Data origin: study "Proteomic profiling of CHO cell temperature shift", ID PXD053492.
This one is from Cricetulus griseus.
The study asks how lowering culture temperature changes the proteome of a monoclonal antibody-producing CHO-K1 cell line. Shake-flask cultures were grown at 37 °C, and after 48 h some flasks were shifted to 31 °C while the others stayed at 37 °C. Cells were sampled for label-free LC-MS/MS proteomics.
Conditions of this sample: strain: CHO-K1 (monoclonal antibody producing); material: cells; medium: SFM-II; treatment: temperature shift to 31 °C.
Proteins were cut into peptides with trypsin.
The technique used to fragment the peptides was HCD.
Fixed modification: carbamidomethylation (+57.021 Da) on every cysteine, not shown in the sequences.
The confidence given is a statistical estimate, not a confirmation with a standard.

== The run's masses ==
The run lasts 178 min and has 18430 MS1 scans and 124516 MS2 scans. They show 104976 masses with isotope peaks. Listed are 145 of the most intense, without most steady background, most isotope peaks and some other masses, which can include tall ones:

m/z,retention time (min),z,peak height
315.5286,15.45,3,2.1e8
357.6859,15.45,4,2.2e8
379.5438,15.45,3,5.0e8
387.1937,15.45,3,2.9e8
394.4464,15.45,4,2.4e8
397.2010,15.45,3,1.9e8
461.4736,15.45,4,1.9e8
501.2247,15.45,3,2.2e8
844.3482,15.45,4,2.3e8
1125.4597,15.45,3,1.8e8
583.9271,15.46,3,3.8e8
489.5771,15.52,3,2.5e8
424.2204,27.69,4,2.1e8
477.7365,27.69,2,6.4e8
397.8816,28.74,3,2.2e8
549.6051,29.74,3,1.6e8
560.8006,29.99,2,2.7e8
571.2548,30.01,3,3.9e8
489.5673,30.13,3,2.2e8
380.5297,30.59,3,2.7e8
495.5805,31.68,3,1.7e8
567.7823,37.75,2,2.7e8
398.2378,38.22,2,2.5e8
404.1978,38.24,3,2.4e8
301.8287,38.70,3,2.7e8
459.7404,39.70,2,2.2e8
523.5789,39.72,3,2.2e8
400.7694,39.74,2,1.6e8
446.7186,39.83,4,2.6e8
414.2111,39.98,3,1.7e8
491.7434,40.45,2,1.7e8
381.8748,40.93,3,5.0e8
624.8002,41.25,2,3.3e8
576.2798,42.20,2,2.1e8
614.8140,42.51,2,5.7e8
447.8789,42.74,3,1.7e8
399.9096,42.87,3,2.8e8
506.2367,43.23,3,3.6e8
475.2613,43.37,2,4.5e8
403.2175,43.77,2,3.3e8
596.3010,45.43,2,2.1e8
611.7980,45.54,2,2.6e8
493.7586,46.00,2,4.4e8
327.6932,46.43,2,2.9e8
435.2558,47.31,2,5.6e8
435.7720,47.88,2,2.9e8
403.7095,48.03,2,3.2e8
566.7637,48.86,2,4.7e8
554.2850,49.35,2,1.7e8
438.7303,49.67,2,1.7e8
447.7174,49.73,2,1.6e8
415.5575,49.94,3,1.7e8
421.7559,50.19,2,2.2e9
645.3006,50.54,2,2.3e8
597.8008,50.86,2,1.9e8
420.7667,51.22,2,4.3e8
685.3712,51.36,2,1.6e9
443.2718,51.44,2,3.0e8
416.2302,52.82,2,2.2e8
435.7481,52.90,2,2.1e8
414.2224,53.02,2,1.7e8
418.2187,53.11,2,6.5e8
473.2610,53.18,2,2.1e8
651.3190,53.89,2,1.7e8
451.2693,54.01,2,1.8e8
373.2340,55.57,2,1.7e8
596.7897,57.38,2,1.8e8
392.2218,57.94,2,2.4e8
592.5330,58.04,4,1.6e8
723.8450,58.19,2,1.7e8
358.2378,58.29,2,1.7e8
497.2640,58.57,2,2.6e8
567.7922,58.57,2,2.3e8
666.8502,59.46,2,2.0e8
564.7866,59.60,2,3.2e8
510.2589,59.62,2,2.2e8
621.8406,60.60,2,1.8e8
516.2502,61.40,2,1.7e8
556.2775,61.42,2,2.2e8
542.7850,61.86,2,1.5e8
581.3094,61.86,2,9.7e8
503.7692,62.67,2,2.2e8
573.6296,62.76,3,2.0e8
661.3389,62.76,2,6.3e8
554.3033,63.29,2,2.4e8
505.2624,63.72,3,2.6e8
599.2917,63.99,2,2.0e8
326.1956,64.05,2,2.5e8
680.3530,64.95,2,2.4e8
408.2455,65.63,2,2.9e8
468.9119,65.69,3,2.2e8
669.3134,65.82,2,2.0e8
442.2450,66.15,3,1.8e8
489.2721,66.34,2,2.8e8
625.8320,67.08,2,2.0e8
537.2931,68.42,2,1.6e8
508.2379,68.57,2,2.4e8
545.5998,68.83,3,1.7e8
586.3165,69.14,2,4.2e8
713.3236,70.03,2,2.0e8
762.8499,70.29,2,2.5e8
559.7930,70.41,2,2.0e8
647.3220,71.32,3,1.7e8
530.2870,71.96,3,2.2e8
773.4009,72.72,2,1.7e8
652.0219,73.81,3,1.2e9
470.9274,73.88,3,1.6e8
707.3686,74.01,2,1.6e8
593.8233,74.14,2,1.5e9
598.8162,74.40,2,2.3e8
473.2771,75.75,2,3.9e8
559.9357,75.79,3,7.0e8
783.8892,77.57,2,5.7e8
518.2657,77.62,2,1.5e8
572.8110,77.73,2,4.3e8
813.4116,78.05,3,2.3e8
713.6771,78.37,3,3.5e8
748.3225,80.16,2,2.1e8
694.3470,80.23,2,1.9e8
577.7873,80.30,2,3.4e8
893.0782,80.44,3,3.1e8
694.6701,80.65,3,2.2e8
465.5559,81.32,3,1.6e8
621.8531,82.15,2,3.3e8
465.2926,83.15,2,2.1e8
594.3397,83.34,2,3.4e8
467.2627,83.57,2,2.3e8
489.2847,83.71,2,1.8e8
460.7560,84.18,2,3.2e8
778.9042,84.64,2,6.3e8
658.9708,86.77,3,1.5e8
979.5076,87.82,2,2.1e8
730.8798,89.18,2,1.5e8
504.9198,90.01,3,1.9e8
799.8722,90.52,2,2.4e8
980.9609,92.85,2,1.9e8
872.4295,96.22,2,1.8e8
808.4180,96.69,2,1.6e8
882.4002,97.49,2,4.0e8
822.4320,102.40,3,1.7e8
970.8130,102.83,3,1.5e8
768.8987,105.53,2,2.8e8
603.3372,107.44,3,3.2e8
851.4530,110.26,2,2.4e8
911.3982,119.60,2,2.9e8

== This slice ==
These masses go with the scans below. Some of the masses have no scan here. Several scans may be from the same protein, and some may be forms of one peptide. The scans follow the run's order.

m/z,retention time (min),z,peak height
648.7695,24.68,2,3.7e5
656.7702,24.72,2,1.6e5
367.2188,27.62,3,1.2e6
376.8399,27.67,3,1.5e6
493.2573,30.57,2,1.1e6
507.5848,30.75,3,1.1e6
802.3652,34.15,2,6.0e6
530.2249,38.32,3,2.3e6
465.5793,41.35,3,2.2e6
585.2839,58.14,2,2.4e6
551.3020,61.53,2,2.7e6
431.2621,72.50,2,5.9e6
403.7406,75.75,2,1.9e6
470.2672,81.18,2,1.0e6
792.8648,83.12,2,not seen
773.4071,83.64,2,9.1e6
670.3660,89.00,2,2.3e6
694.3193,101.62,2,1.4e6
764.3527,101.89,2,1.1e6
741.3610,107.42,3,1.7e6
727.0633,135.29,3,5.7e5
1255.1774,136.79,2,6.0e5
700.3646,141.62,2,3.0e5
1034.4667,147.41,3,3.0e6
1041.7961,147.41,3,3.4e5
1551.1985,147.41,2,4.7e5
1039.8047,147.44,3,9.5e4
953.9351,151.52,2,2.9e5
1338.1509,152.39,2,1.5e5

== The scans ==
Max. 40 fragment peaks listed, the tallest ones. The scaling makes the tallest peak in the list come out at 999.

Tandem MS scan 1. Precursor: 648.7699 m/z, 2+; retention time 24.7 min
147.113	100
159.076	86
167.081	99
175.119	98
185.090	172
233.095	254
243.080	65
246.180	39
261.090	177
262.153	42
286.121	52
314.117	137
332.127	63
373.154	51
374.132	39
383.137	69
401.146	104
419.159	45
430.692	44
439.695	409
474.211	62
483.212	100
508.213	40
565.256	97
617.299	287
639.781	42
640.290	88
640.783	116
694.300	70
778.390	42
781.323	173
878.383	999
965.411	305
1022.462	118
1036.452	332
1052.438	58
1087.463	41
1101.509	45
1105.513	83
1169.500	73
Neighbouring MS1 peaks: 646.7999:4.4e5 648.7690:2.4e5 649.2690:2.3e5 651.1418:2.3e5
Assigned peaks: 159.076 int AS; 167.081 int SP-H2O; 175.119 y(1); 185.090 int SP; 233.095 a(2); 243.080 b(2)-H2O; 261.090 b(2); 262.153 y(2); 314.117 b(3)-H2O; 332.127 b(3); 401.146 b(4)-H2O; 419.159 b(4); 430.692 y(8)-H2O++; 439.695 y(8)++; 474.211 y(9)-H2O++; 483.212 y(9)++; 565.256 y(5); 694.300 y(6); 878.383 y(8); 965.411 y(9); 1036.452 y(10)
Interpretation: EMASPSESSESR [near certain]
Source protein: SEC23-interacting protein isoform X1 (Sec23ip, A0A8C2MIY7)

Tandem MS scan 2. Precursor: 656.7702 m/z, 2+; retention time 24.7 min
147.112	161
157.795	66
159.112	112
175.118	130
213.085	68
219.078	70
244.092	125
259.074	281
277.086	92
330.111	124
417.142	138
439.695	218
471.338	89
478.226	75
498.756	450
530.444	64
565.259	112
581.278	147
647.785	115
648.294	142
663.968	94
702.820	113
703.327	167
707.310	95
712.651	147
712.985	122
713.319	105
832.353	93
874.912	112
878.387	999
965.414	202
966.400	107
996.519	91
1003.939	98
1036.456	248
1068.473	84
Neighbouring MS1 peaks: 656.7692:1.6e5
Relative to scan 1, the neutral mass is about 16.00 Da heavier. Shared peaks include scan 1's y(1), y(5), y(8), y(8)++, y(9) and y(10). Shifted by that mass: that scan's b(2) to 277.086.
Assigned peaks: 175.118 y(1); 213.085 b(2)-CH4SO; 259.074 b(2)-H2O; 277.086 b(2); 330.111 b(3)-H2O; 417.142 b(4)-H2O; 439.695 y(8)++; 478.226 y(4); 565.259 y(5); 878.387 y(8); 965.414 y(9); 1036.456 y(10)
Interpretation: EM(+15.99)ASPSESSESR [near certain]
Source protein: SEC23-interacting protein isoform X1 (Sec23ip, A0A8C2MIY7)

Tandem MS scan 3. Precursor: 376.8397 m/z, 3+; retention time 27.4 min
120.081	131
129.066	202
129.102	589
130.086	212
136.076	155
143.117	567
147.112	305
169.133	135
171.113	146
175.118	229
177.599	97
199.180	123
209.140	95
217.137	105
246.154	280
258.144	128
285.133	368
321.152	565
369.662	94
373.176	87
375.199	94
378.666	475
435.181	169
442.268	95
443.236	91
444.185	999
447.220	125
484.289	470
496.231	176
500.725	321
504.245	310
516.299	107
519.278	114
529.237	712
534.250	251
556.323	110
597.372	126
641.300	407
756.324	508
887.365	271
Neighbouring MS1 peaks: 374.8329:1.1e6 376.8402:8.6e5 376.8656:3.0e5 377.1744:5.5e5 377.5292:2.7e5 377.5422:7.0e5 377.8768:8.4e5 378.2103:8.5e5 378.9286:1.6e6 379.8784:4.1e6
Assigned peaks: 129.066 b(2); 143.117 int GI-CO; 171.113 int GI; 175.118 y(1); 246.154 y(2); 321.152 y(5)++; 369.662 y(6)-H2O++; 375.199 y(3); 378.666 y(6)++; 435.181 y(7)-H2O++; 444.185 y(7)++; 500.725 y(8)++; 504.245 y(4); 529.237 y(9)++; 641.300 y(5); 756.324 y(6); 887.365 y(7)
Interpretation: AGIMDHEEAR [near certain]
Source protein: Small ribosomal subunit protein uS8 (LOC100764272, G3IKE2)

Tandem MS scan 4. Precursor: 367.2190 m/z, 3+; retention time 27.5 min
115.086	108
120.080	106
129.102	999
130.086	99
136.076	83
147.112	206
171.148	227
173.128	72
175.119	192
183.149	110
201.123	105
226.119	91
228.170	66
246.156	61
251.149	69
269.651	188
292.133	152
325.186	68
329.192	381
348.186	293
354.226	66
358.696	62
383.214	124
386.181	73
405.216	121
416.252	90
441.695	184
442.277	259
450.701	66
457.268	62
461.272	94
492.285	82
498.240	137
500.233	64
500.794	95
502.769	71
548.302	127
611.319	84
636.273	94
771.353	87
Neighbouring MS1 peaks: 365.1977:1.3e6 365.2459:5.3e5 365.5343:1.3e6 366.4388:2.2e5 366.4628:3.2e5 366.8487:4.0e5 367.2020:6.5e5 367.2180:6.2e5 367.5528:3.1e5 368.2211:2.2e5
Assigned peaks: 129.102 y(1)-H2O; 130.086 y(1)-NH3; 147.112 y(1); 228.170 b(2); 348.186 y(3); 461.272 y(4); 500.794 y(9)++; 548.302 y(5)
Interpretation: VKPLNSLSNK [near certain]
Source protein: 5'-nucleotidase domain-containing protein 1 (Nt5dc1, A0A8C2MJB2)

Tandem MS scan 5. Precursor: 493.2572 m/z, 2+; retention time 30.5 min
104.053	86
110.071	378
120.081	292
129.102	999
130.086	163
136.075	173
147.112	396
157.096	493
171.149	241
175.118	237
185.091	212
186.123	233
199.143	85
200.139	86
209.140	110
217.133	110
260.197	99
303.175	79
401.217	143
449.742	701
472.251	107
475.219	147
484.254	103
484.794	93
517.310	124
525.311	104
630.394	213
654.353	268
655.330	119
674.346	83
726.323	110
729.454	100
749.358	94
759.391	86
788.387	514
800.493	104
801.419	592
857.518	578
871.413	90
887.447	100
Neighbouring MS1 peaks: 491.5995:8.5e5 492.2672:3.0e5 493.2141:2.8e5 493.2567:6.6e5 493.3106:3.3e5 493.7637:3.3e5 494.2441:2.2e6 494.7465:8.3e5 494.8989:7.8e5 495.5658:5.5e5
Assigned peaks: 110.071 imm(H); 120.081 imm(F); 129.102 y(1)-H2O; 130.086 y(1)-NH3; 147.112 y(1); 157.096 a(2); 185.091 b(2); 260.197 y(2); 401.217 y(6)++; 449.742 y(7)++; 484.254 parent-H2O++; 525.311 y(4); 654.353 y(5); 726.323 b(6); 801.419 y(6)
Interpretation: SPFEQHIK [near certain]
Source protein: FAM3 metabolism regulating signaling molecule C (Fam3c, G3IDN7)
Likely also present: KGAVITQIR [z=2] - 175.118 y(1); 186.123 b(2); 517.310 y(4); 630.394 y(5); 729.454 y(6); 800.493 y(7); 857.518 y(8)

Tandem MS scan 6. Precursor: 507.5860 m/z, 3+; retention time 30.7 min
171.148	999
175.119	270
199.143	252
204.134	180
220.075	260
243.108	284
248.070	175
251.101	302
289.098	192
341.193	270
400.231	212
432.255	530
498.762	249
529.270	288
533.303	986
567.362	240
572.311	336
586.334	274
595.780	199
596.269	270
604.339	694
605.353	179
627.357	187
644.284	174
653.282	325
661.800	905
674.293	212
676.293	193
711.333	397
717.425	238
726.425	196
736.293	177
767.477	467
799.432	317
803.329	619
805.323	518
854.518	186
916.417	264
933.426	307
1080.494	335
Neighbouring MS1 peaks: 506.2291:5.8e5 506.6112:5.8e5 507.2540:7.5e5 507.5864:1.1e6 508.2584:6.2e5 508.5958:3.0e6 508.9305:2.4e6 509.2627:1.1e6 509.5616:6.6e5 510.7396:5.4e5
Assigned peaks: 171.148 a(2); 175.119 y(1); 199.143 b(2); 595.780 y(9)-H2O++; 596.269 y(9)-NH3++; 653.282 y(10)-NH3++; 661.800 y(10)++; 676.293 y(5); 711.333 y(11)++; 805.323 y(6); 933.426 y(7); 1080.494 y(8)
Interpretation: VVNQFKEEEENR [very likely]
Source protein: SEC23-interacting protein isoform X1 (Sec23ip, A0A8C2MIY7)
Likely also present: KQQCEELATGTVR [z=3] - 432.255 y(4); 533.303 y(5); 604.339 y(6); 674.293 b(5); 717.425 y(7); 803.329 b(6); 916.417 b(7)

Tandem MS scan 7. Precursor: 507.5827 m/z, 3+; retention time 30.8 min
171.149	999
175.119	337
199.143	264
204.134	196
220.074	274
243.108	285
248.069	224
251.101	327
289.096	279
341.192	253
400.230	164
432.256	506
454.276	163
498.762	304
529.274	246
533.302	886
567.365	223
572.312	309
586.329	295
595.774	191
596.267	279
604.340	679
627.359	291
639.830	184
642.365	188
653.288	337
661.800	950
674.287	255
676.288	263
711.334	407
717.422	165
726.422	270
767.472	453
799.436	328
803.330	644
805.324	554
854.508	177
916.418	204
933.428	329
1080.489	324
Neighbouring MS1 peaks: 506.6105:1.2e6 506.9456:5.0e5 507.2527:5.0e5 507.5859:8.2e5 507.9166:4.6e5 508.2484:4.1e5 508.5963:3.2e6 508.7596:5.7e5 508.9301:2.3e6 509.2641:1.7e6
The same precursor as scan 6 and at about the same time. Shared peaks include that scan's b(2), y(1), y(5), y(6), y(7), y(8), y(10)++ and y(11)++.
Assigned peaks: 171.149 a(2); 175.119 y(1); 199.143 b(2); 595.774 y(9)-H2O++; 596.267 y(9)-NH3++; 653.288 y(10)-NH3++; 661.800 y(10)++; 676.288 y(5); 711.334 y(11)++; 805.324 y(6); 933.428 y(7); 1080.489 y(8)
Interpretation: VVNQFKEEEENR [near certain]
Source protein: SEC23-interacting protein isoform X1 (Sec23ip, A0A8C2MIY7)
Likely also present: CSSILLHGK [z=2] - 204.134 y(2); 248.069 b(2); 341.192 y(3); 454.276 y(4); 767.472 y(7); 854.508 y(8)

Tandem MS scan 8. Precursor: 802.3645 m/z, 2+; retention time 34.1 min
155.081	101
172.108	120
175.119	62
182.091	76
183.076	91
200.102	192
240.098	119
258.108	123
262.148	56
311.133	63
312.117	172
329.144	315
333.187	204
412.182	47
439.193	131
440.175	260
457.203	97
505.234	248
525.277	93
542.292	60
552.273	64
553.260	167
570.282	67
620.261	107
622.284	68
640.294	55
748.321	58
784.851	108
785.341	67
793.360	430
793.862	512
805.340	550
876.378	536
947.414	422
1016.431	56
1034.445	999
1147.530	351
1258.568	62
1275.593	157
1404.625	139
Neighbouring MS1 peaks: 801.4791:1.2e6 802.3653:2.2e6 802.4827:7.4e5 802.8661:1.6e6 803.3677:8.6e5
Assigned peaks: 172.108 a(2); 175.119 y(1); 182.091 b(2)-H2O; 183.076 b(2)-NH3; 200.102 b(2); 240.098 int EQ-H2O; 258.108 int EQ; 262.148 y(2); 311.133 b(3)-H2O; 312.117 b(3)-NH3; 329.144 b(3); 333.187 y(3); 439.193 b(4)-H2O; 440.175 b(4)-NH3; 457.203 b(4); 505.234 y(5); 542.292 a(5); 552.273 b(5)-H2O; 553.260 b(5)-NH3; 570.282 b(5); 620.261 y(6); 640.294 b(6)-NH3; 748.321 y(7); 793.360 parent-H2O++; 793.862 parent-H2O++ M+1; 805.340 y(8); 876.378 y(9); 947.414 y(10); 1016.431 y(11)-H2O; 1034.445 y(11); 1147.530 y(12); 1258.568 y(13)-NH3; 1275.593 y(13); 1404.625 y(14)
Interpretation: QAEQLSAAGQDGDASR [near certain]
Source protein: RNA-binding protein PNO1 (Pno1, A0A8C2QEG5)

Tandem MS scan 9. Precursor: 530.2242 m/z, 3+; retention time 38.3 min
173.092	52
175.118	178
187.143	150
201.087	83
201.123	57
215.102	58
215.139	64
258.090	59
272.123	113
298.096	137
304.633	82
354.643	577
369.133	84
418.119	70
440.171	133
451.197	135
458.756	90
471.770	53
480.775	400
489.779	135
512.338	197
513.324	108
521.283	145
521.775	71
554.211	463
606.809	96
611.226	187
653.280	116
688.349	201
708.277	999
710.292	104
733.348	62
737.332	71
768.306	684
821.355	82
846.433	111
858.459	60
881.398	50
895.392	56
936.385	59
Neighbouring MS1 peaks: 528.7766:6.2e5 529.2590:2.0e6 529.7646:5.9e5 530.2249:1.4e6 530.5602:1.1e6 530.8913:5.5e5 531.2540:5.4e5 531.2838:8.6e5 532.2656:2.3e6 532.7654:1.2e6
Assigned peaks: 215.102 int VD; 258.090 int PC; 298.096 b(2); 354.643 y(6)++; 369.133 b(3); 418.119 int PCC; 440.171 b(4); 451.197 y(4); 554.211 b(5); 611.226 y(5); 653.280 b(6); 708.277 y(6); 768.306 b(7); 821.355 y(7); 881.398 b(8); 936.385 y(8)
Interpretation: HCAANVDIPCCSGK [near certain]
Source protein: 5'-nucleotidase domain-containing protein 1 (Nt5dc1, A0A8C2MJB2)

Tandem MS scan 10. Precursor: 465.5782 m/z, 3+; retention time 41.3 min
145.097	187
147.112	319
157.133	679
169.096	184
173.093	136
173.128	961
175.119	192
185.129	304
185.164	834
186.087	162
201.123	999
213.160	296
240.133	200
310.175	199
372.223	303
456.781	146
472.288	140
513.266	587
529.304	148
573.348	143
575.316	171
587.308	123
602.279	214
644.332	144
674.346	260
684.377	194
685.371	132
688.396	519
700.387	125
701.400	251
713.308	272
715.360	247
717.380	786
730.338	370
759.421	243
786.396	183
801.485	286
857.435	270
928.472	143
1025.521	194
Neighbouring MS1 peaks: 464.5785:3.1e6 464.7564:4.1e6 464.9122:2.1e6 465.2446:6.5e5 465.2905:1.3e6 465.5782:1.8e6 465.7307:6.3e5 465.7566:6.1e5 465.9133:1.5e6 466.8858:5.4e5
Assigned peaks: 157.133 a(2); 175.119 y(1); 185.129 b(2); 240.133 int PAA; 513.266 y(10)++; 587.308 y(4); 644.332 y(5); 715.360 y(6); 786.396 y(7); 857.435 y(8); 928.472 y(9); 1025.521 y(10)
Interpretation: ALGQPAAAAGHFQR [near certain]
Source protein: 40-kDa huntingtin-associated protein (LOC113837507, A0A8C2LUP6)

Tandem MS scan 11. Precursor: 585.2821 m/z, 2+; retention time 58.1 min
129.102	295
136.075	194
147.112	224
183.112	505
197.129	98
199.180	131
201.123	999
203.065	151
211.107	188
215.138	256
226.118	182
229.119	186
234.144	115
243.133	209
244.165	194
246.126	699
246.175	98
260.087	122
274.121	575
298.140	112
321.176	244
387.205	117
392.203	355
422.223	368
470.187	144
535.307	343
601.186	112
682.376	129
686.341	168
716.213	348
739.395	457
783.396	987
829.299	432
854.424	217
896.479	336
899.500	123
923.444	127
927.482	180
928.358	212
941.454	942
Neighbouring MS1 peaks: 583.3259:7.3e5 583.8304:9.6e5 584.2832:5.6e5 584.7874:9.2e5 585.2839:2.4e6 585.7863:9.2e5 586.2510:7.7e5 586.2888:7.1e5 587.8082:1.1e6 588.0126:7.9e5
Assigned peaks: 129.102 y(1)-H2O; 147.112 y(1); 197.129 int LT-H2O; 201.123 a(2); 203.065 int SD; 211.107 b(2)-H2O; 215.138 int LT; 229.119 b(2); 234.144 y(2); 260.087 int SDG; 298.140 b(3)-H2O; 321.176 y(3); 422.223 y(4); 470.187 b(5)-H2O; 535.307 y(5); 682.376 y(6); 739.395 y(7); 854.424 y(8); 923.444 y(9)-H2O; 941.454 y(9)
Interpretation: EVSDGFLTSSK [near certain]
Source protein: Perilipin (Plin2, G3IKA3)

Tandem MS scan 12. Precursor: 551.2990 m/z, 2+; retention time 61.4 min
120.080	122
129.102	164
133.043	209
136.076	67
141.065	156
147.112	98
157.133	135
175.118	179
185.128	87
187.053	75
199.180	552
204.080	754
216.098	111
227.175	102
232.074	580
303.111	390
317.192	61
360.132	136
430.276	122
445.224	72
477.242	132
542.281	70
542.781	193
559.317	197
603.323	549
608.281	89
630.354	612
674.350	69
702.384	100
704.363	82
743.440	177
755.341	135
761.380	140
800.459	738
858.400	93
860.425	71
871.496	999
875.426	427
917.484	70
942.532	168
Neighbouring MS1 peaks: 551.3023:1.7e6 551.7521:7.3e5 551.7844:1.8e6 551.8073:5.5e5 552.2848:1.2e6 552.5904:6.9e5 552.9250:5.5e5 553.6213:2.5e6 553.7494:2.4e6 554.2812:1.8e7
Assigned peaks: 129.102 y(1)-H2O; 147.112 y(1); 199.180 a(2); 227.175 b(2); 704.363 y(6); 761.380 y(7); 858.400 y(8)-NH3; 875.426 y(8)
Interpretation: LINGPEIMSK [very likely]
Source protein: Transitional endoplasmic reticulum ATPase (Vcp, A0A8C2N386)

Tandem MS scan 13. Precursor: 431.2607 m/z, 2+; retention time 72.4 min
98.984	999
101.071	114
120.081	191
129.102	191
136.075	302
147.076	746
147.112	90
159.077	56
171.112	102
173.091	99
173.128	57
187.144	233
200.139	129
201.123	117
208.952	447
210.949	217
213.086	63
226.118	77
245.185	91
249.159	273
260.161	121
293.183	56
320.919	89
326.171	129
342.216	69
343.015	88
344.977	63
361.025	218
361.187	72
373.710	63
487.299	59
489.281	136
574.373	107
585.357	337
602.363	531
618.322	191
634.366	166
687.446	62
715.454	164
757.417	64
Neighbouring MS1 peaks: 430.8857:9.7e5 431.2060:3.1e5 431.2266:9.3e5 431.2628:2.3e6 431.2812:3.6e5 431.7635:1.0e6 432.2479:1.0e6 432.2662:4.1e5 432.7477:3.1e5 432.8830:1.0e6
Assigned peaks: 120.081 imm(F); 147.076 y(2); 226.118 b(2)-NH3; 260.161 y(3); 342.216 b(3); 361.187 int NVF; 489.281 b(4); 574.373 a(5); 602.363 b(5); 715.454 b(6)
Interpretation: KNVFIIGA [very likely]
Source protein: Transitional endoplasmic reticulum ATPase (Vcp, A0A8C2N386)

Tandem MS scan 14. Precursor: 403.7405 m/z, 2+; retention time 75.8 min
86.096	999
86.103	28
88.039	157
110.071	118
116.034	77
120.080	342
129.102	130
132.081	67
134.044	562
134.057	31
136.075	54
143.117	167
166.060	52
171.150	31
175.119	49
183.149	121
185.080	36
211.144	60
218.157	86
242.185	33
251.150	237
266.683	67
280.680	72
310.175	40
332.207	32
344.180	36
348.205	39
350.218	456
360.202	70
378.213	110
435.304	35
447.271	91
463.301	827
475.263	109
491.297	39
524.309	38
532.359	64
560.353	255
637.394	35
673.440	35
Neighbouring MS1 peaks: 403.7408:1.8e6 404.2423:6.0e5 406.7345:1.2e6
Assigned peaks: 86.096 imm(L/I); 88.039 imm(D); 110.071 imm(H); 116.034 y(1)-H2O; 134.044 y(1); 183.149 int LP-CO; 211.144 int LP; 251.150 b(2); 280.680 b(5)++; 332.207 b(3)-H2O; 344.180 y(3); 350.218 b(3); 435.304 a(4); 447.271 int HVLP; 463.301 b(4); 532.359 a(5); 560.353 b(5); 673.440 b(6)
Interpretation: IHVLPID [very likely]
Source protein: Transitional endoplasmic reticulum ATPase (Vcp, A0A8C2N386)

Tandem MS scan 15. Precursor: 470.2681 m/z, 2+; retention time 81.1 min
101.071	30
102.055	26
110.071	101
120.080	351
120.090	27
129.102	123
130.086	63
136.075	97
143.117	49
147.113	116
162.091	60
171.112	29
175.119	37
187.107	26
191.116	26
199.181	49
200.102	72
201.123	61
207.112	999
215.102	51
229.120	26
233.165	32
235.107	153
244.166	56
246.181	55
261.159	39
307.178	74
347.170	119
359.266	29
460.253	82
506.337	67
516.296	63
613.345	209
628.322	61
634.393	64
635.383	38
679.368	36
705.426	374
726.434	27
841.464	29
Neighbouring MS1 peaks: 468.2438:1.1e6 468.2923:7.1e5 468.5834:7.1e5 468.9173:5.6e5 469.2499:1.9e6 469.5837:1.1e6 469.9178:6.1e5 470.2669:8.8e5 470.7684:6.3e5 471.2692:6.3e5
Assigned peaks: 101.071 imm(Q); 120.080 imm(F); 129.102 y(1)-H2O; 130.086 y(1)-NH3; 147.113 y(1); 200.102 int AQ; 207.112 a(2); 233.165 int FL-CO; 235.107 b(2); 246.181 y(2); 261.159 int FL; 347.170 int FAQ; 359.266 y(3); 460.253 int AQFL; 506.337 y(4); 634.393 y(5); 705.426 y(6)
Interpretation: SFAQFLVK [near certain]
Source protein: 5'-nucleotidase domain-containing protein 1 (Nt5dc1, A0A8C2MJB2)

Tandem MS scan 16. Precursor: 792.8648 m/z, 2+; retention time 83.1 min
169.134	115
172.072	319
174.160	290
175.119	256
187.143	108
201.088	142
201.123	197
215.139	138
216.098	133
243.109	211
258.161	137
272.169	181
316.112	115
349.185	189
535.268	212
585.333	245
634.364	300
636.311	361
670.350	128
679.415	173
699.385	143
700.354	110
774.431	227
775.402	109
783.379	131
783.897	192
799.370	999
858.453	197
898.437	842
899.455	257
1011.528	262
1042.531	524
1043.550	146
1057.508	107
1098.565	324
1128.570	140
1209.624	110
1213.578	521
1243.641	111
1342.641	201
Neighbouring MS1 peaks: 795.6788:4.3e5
Assigned peaks: 172.072 b(2); 175.119 y(1); 201.088 int AE; 201.123 int SL; 243.109 b(3); 316.112 int AED; 349.185 y(3); 535.268 y(4); 636.311 y(5); 799.370 y(6); 898.437 y(7); 1011.528 y(8); 1098.565 y(9); 1213.578 y(10); 1342.641 y(11)
Interpretation: GNAEDSLVYTWSSR [near certain]
Source protein: 5'-nucleotidase domain-containing protein 1 (Nt5dc1, A0A8C2MJB2)

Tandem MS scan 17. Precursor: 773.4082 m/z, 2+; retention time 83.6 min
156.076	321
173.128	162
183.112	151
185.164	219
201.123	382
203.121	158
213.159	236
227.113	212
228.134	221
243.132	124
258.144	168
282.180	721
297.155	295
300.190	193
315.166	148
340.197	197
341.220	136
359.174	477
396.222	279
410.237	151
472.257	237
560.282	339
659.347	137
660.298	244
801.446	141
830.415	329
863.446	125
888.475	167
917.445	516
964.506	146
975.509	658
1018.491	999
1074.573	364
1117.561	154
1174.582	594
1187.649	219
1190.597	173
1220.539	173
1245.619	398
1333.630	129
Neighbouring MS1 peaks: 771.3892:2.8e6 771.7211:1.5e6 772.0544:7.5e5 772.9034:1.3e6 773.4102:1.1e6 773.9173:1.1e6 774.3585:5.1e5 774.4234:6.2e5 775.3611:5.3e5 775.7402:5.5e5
Assigned peaks: 201.123 y(2)-NH3; 203.121 a(2); 282.180 int LVS-H2O; 300.190 int LVS; 341.220 int VQL; 359.174 b(3); 472.257 b(4); 801.446 y(8); 888.475 y(9); 975.509 y(10); 1074.573 y(11); 1187.649 y(12)
Interpretation: MVQLVSSGVENALAK [very likely]
Source protein: Perilipin (Plin2, G3IKA3)

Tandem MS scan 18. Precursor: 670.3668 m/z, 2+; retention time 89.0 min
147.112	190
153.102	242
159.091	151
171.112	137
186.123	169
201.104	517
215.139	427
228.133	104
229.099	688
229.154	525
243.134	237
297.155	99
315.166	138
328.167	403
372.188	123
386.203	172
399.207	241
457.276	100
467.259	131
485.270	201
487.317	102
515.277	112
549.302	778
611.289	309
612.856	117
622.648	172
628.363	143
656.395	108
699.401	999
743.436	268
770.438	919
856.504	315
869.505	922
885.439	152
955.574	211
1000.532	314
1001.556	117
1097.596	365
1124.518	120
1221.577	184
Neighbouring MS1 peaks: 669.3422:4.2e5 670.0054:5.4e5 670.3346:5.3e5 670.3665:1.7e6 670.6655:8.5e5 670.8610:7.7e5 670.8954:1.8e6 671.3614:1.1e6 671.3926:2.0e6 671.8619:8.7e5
Assigned peaks: 147.112 y(1); 201.104 int PM-CO; 215.139 a(2); 229.099 int PM; 243.134 b(2); 328.167 int PMV; 399.207 int PMVA; 487.317 y(4); 549.302 y(10)++; 699.401 y(6); 770.438 y(7); 869.505 y(8); 1097.596 y(10)
Interpretation: LEPMVAPDLNLK [near certain]
Source protein: SEC23-interacting protein isoform X1 (Sec23ip, A0A8C2MIY7)
Likely also present: LGGSAVISLEGKPL [z=2] - 171.112 b(2); 228.133 b(3); 229.154 y(2); 315.166 b(4); 386.203 b(5); 485.270 b(6); 656.395 y(6); 955.574 y(9)

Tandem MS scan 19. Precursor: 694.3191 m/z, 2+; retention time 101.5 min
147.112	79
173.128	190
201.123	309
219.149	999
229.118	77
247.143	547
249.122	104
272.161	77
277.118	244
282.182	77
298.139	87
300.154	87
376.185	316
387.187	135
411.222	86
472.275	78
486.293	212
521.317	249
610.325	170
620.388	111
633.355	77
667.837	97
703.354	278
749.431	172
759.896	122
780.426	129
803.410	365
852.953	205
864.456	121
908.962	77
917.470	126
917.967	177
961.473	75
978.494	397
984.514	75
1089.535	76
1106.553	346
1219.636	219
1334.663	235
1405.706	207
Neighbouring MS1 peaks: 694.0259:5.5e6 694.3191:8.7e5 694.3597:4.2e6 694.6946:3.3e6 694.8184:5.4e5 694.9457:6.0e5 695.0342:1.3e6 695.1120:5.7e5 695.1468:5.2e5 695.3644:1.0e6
Assigned peaks: 147.112 y(1); 486.293 y(4); 633.355 y(5); 780.426 y(6); 984.514 y(8)
Interpretation: ENCGFFFPEIK [very likely]
Source protein: 5'-nucleotidase domain-containing protein 1 (Nt5dc1, A0A8C2MJB2)

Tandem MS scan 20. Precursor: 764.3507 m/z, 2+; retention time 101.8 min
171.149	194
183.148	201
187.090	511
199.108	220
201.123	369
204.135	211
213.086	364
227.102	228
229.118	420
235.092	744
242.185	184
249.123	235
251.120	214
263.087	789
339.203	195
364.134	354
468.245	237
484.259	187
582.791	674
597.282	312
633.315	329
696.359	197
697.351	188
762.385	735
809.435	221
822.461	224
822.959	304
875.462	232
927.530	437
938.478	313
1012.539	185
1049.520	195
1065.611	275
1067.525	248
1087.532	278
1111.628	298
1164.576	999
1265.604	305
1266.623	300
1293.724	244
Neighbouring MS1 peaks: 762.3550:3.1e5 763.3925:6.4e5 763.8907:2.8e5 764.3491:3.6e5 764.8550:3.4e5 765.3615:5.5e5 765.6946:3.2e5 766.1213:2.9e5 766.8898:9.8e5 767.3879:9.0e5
Assigned peaks: 199.108 int TP; 201.123 int VE-CO; 204.135 y(2); 227.102 int PE; 229.118 int VE; 235.092 a(2); 263.087 b(2); 364.134 b(3); 468.245 y(4); 582.791 y(10)++; 597.282 y(5); 633.315 y(11)++; 696.359 y(6); 809.435 y(7); 938.478 y(8); 1049.520 y(9)-H2O; 1067.525 y(9); 1164.576 y(10); 1265.604 y(11)
Interpretation: MMTPEELVETYGK [near certain]
Source protein: 5'-nucleotidase domain-containing protein 1 (Nt5dc1, A0A8C2MJB2)

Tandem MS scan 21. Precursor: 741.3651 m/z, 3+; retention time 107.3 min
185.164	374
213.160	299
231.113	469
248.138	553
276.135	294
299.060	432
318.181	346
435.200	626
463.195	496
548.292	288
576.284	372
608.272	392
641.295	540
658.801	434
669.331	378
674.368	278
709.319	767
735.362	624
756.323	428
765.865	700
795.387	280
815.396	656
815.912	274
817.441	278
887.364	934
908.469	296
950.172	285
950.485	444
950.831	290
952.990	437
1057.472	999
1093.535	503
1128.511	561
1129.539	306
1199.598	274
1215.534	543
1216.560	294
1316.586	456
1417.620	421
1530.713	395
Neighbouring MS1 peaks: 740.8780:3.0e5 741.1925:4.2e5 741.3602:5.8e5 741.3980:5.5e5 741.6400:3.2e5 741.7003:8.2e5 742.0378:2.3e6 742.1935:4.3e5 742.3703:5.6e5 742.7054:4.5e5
Against scan 3, the neutral mass is about 1093.58 Da heavier. The peaks in common include scan 3's y(5), y(6) and y(7).
Assigned peaks: 185.164 int IV-CO; 213.160 int IV; 248.138 a(2); 276.135 b(2); 318.181 int GFI; 463.195 b(4)-NH3; 576.284 b(5)-NH3; 608.272 y(11)++; 641.295 y(5); 658.801 y(12)++; 674.368 b(6)-H2O; 709.319 y(13)++; 735.362 parent-H2O+++; 756.323 y(6); 765.865 y(14)++; 815.396 y(15)++; 887.364 y(7); 1057.472 y(9); 1128.511 y(10); 1215.534 y(11); 1316.586 y(12); 1417.620 y(13); 1530.713 y(14)
Interpretation: QFGFIVLTTSAGIMDHEEAR [near certain]
Source protein: Small ribosomal subunit protein uS8 (LOC100764272, G3IKE2)

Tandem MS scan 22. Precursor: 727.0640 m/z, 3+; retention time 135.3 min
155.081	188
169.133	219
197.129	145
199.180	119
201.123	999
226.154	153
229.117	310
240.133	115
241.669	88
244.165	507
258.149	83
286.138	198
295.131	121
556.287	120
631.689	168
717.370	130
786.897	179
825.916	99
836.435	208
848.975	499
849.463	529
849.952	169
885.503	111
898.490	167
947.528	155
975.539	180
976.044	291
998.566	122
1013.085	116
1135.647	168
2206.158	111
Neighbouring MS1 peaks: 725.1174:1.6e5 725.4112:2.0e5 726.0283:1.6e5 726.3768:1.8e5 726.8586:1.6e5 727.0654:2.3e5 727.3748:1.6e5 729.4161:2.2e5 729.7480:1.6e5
Assigned peaks: 155.081 int GP; 169.133 int PV-CO; 197.129 int PV; 201.123 a(2); 226.154 y(2)-H2O; 229.117 b(2); 244.165 y(2); 258.149 a(3); 286.138 b(3); 631.689 y(18)+++; 848.975 y(16)++; 885.503 y(9); 898.490 y(17)++; 975.539 y(19)++; 976.044 y(19)++ M+1; 1135.647 y(11)
Interpretation: DLGPVYEVAVHIADVASVVPK picked at isotope +1 [very likely]
Source protein: 3'-5' exoribonuclease HELZ2 (Helz2, A0A9J7G412)

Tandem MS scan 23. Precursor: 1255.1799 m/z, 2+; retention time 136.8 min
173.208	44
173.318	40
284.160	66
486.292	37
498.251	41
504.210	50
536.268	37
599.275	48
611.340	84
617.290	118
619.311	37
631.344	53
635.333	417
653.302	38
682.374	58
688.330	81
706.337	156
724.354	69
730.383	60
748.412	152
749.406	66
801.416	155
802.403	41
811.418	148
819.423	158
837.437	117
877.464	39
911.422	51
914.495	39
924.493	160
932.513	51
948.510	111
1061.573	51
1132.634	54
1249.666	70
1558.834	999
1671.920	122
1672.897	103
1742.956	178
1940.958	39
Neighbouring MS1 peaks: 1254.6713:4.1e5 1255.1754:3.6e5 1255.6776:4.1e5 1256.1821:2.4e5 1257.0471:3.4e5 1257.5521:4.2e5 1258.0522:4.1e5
Assigned peaks: 284.160 b(3)-H2O; 611.340 int PSLEAI; 631.344 y(11)++; 635.333 y(5); 653.302 b(6); 748.412 y(6); 819.423 b(8)-H2O; 837.437 b(8); 877.464 y(7); 932.513 b(9)-H2O; 948.510 y(8); 1061.573 y(9); 1132.634 y(10); 1558.834 y(14); 1671.920 y(15); 1742.956 y(16)
Interpretation: ISTYSTIAIPSLEAIAELPLDYK picked at isotope +1 [near certain]
Source protein: 5'-nucleotidase domain-containing protein 1 (Nt5dc1, A0A8C2MJB2)

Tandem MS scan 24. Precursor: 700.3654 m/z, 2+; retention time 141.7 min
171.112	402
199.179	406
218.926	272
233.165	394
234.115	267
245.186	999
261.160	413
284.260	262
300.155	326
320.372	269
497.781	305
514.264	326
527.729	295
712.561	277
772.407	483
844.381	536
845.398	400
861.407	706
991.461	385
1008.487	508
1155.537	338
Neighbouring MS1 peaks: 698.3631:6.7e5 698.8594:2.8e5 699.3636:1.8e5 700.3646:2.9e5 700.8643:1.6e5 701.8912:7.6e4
Assigned peaks: 171.112 b(2); 233.165 int FL-CO; 245.186 y(2); 261.160 int FL; 844.381 b(9)-NH3; 861.407 b(9); 991.461 b(10)-NH3; 1008.487 b(10); 1155.537 b(11)
Interpretation: AVANETGAFFFLI [likely]
Source protein: Transitional endoplasmic reticulum ATPase (Vcp, A0A8C2N386), if the peptide is right

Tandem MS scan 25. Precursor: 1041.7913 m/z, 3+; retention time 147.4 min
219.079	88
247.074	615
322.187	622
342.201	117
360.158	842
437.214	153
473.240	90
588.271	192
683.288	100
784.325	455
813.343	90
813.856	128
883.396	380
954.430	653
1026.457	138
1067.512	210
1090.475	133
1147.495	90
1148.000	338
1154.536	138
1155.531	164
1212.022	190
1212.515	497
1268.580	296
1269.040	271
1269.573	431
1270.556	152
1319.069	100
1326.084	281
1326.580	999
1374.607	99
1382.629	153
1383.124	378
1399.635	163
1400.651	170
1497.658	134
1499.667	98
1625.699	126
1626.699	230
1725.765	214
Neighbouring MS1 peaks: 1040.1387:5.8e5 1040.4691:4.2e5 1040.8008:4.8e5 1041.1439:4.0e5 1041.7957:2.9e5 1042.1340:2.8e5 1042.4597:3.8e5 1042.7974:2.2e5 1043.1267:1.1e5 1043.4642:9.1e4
Assigned peaks: 219.079 a(2); 247.074 b(2); 322.187 y(2); 342.201 int DLI; 360.158 b(3); 437.214 y(3); 473.240 b(4); 588.271 b(5); 683.288 y(5); 784.325 y(6); 883.396 y(7); 954.430 y(8); 1067.512 y(9); 1147.495 y(20)++; 1154.536 y(10); 1155.531 y(10) M+1; 1212.022 y(21)++; 1212.515 y(21)++ M+1; 1268.580 y(11); 1269.573 y(11) M+1; 1326.084 y(23)++; 1382.629 y(24)++; 1383.124 y(24)++ M+1; 1399.635 y(12); 1625.699 b(14); 1626.699 b(14) M+1
Interpretation: MDLIDLEDETIDAEVMNSLAVTMDDFR with a sodium ion in place of a proton (+21.982 Da); the site is not settled [very likely]
Source protein: Transitional endoplasmic reticulum ATPase (Vcp, A0A8C2N386)

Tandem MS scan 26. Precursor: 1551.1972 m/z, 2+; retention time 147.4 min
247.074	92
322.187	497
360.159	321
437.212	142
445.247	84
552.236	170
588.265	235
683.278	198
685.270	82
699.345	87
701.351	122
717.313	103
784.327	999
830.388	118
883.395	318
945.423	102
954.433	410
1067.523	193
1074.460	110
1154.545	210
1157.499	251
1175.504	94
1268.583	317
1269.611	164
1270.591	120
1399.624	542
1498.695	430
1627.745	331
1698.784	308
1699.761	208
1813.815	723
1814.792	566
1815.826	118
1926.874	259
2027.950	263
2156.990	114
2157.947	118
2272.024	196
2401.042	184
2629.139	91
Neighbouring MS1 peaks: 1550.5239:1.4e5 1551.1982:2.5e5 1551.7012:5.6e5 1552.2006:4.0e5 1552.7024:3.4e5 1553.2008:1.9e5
Compared with scan 25, the neutral mass is about 21.97 Da lighter. Shared peaks include scan 25's y(5), y(6), y(7), y(8), y(9), y(10), y(11) and y(12).
Assigned peaks: 247.074 b(2); 322.187 y(2); 360.159 b(3); 437.212 y(3); 552.236 y(4); 588.265 b(5); 683.278 y(5); 701.351 b(6); 784.327 y(6); 830.388 b(7); 883.395 y(7); 945.423 b(8); 954.433 y(8); 1067.523 y(9); 1074.460 b(9); 1154.545 y(10); 1157.499 b(10)-H2O; 1175.504 b(10); 1268.583 y(11); 1270.591 b(11)-H2O; 1399.624 y(12); 1498.695 y(13); 1627.745 y(14); 1698.784 y(15); 1813.815 y(16); 1815.826 b(16)-H2O; 1926.874 y(17); 2027.950 y(18); 2156.990 y(19); 2272.024 y(20); 2401.042 y(21); 2629.139 y(23)
Interpretation: MDLIDLEDETIDAEVMNSLAVTMDDFR [near certain]
Source protein: Transitional endoplasmic reticulum ATPase (Vcp, A0A8C2N386)

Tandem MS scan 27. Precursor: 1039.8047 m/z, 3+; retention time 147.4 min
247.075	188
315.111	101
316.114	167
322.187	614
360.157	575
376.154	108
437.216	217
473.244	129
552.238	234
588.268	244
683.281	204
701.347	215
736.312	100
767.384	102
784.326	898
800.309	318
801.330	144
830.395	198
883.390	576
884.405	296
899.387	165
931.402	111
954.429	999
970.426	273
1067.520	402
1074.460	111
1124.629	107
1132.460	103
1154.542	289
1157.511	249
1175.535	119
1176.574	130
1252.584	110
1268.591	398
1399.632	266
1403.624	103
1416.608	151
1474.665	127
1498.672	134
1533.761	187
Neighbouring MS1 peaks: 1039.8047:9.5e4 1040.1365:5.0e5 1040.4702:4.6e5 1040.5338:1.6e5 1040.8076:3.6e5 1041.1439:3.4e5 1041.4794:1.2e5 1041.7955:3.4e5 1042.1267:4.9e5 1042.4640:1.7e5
Compared with scan 26, this peptide measures about 16.01 Da heavier. Shared peaks include scan 26's y(4), y(5), y(6), y(7), y(8), y(9), y(10) and y(11).
Assigned peaks: 247.075 b(2); 316.114 int DAE; 322.187 y(2); 360.157 b(3); 376.154 int EVM(+15.99); 437.216 y(3); 473.244 b(4); 552.238 y(4); 588.268 b(5); 683.281 y(5); 701.347 b(6); 784.326 y(6); 830.395 b(7); 883.390 y(7); 954.429 y(8); 1067.520 y(9); 1074.460 b(9); 1154.542 y(10); 1157.511 b(10)-H2O; 1175.535 b(10); 1268.591 y(11); 1403.624 b(12); 1474.665 b(13)
Interpretation: MDLIDLEDETIDAEVM(+15.99)NSLAVTMDDFR [near certain]
Source protein: Transitional endoplasmic reticulum ATPase (Vcp, A0A8C2N386)

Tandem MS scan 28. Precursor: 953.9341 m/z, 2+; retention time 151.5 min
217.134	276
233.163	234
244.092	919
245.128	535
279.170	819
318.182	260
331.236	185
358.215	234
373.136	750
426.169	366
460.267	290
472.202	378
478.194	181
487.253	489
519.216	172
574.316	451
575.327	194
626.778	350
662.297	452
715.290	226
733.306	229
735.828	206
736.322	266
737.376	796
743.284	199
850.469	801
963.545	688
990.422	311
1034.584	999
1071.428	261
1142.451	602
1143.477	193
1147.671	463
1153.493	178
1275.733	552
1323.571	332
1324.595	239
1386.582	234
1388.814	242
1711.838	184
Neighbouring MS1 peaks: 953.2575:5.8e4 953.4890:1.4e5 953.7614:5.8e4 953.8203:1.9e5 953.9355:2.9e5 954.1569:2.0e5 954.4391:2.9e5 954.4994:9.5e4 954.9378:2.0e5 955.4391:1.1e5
Assigned peaks: 279.170 y(2); 426.169 b(3); 715.290 a(5); 743.284 b(5); 1071.428 b(9); 1142.451 b(10); 1386.582 b(12)
Interpretation: YFDMWGGDVAPFIEFL [very likely]
Source protein: FAM3 metabolism regulating signaling molecule C (Fam3c, G3IDN7)

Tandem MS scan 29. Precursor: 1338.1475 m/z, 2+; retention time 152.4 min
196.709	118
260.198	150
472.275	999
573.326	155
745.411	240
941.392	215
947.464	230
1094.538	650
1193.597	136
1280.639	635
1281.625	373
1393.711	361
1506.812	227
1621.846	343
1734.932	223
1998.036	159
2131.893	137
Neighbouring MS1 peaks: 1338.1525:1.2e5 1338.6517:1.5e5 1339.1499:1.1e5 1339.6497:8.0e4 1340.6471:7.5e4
Assigned peaks: 260.198 y(2); 472.275 y(4); 573.326 y(5); 745.411 y(7); 941.392 b(8); 947.464 y(9); 1094.538 y(10); 1193.597 y(11); 1280.639 y(12); 1393.711 y(13); 1506.812 y(14); 1621.846 y(15); 1734.932 y(16)
Interpretation: DSLSFEDFLDLLSVFSDTATPDIK [near certain]
Source protein: Calcium and integrin-binding protein 1 (Cib1, G3IHT6)

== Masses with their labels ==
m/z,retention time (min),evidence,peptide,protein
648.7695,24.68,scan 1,EMASPSESSESR,Sec23ip
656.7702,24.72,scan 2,EM(+15.99)ASPSESSESR,Sec23ip
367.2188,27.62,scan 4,VKPLNSLSNK,Nt5dc1
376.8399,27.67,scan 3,AGIMDHEEAR,Small ribosomal subunit protein uS8 (G3IKE2)
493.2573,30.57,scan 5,SPFEQHIK,Fam3c
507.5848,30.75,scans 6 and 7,VVNQFKEEEENR,Sec23ip
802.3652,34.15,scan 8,QAEQLSAAGQDGDASR,Pno1
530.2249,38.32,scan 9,HCAANVDIPCCSGK,Nt5dc1
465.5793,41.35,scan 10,ALGQPAAAAGHFQR,40-kDa huntingtin-associated protein (A0A8C2LUP6)
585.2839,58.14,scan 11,EVSDGFLTSSK,Plin2
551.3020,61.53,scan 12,LINGPEIMSK,Vcp
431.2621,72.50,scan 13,KNVFIIGA,Vcp
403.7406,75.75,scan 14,IHVLPID,Vcp
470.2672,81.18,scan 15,SFAQFLVK,Nt5dc1
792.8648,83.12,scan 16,GNAEDSLVYTWSSR,Nt5dc1
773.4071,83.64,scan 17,MVQLVSSGVENALAK,Plin2
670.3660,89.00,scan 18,LEPMVAPDLNLK,Sec23ip
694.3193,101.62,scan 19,ENCGFFFPEIK,Nt5dc1
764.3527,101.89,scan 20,MMTPEELVETYGK,Nt5dc1
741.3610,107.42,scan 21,QFGFIVLTTSAGIMDHEEAR,Small ribosomal subunit protein uS8 (G3IKE2)
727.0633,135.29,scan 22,DLGPVYEVAVHIADVASVVPK picked at isotope +1,Helz2
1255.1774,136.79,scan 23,ISTYSTIAIPSLEAIAELPLDYK picked at isotope +1,Nt5dc1
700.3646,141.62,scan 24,AVANETGAFFFLI (uncertain),"Vcp, if the peptide is right"
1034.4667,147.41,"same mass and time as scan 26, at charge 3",MDLIDLEDETIDAEVMNSLAVTMDDFR,Vcp
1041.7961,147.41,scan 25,MDLIDLEDETIDAEVMNSLAVTMDDFR with a sodium ion in place of a proton (+21.982 Da); the site is not settled,Vcp
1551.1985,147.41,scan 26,MDLIDLEDETIDAEVMNSLAVTMDDFR,Vcp
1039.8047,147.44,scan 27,MDLIDLEDETIDAEVM(+15.99)NSLAVTMDDFR,Vcp
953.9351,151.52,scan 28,YFDMWGGDVAPFIEFL,Fam3c
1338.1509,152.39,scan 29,DSLSFEDFLDLLSVFSDTATPDIK,Cib1

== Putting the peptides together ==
- Scans 1, 2, 6, 7 and 18: 3 peptides of SEC23-interacting protein isoform X1 (Sec23ip, A0A8C2MIY7). These scans cover residues 732-743, 828-839 and 902-913 of its 996 residues.
- Scans 3 and 21: 2 peptides of Small ribosomal subunit protein uS8 (LOC100764272, G3IKE2). These scans cover residues 98-117 of its 130 residues.
- Scans 4, 9, 15, 16, 19, 20 and 23: 7 peptides of 5'-nucleotidase domain-containing protein 1 (Nt5dc1, A0A8C2MJB2). These scans cover residues 36-43, 93-105, 116-129, 183-193, 367-376, 389-402 and 404-426 of its 462 residues.
- Scans 5 and 28: 2 peptides of FAM3 metabolism regulating signaling molecule C (Fam3c, G3IDN7). These scans cover residues 121-136 and 194-201 of its 227 residues.
- Scans 11 and 17: 2 peptides of Perilipin (Plin2, G3IKA3). These scans cover residues 168-182 and 365-375 of its 432 residues.
- Scans 12, 13, 14, 25, 26 and 27: 4 peptides of Transitional endoplasmic reticulum ATPase (Vcp, A0A8C2N386). These scans cover residues 114-120, 268-277, 427-453 and 615-622 of its 806 residues. Scan 24 may belong here too.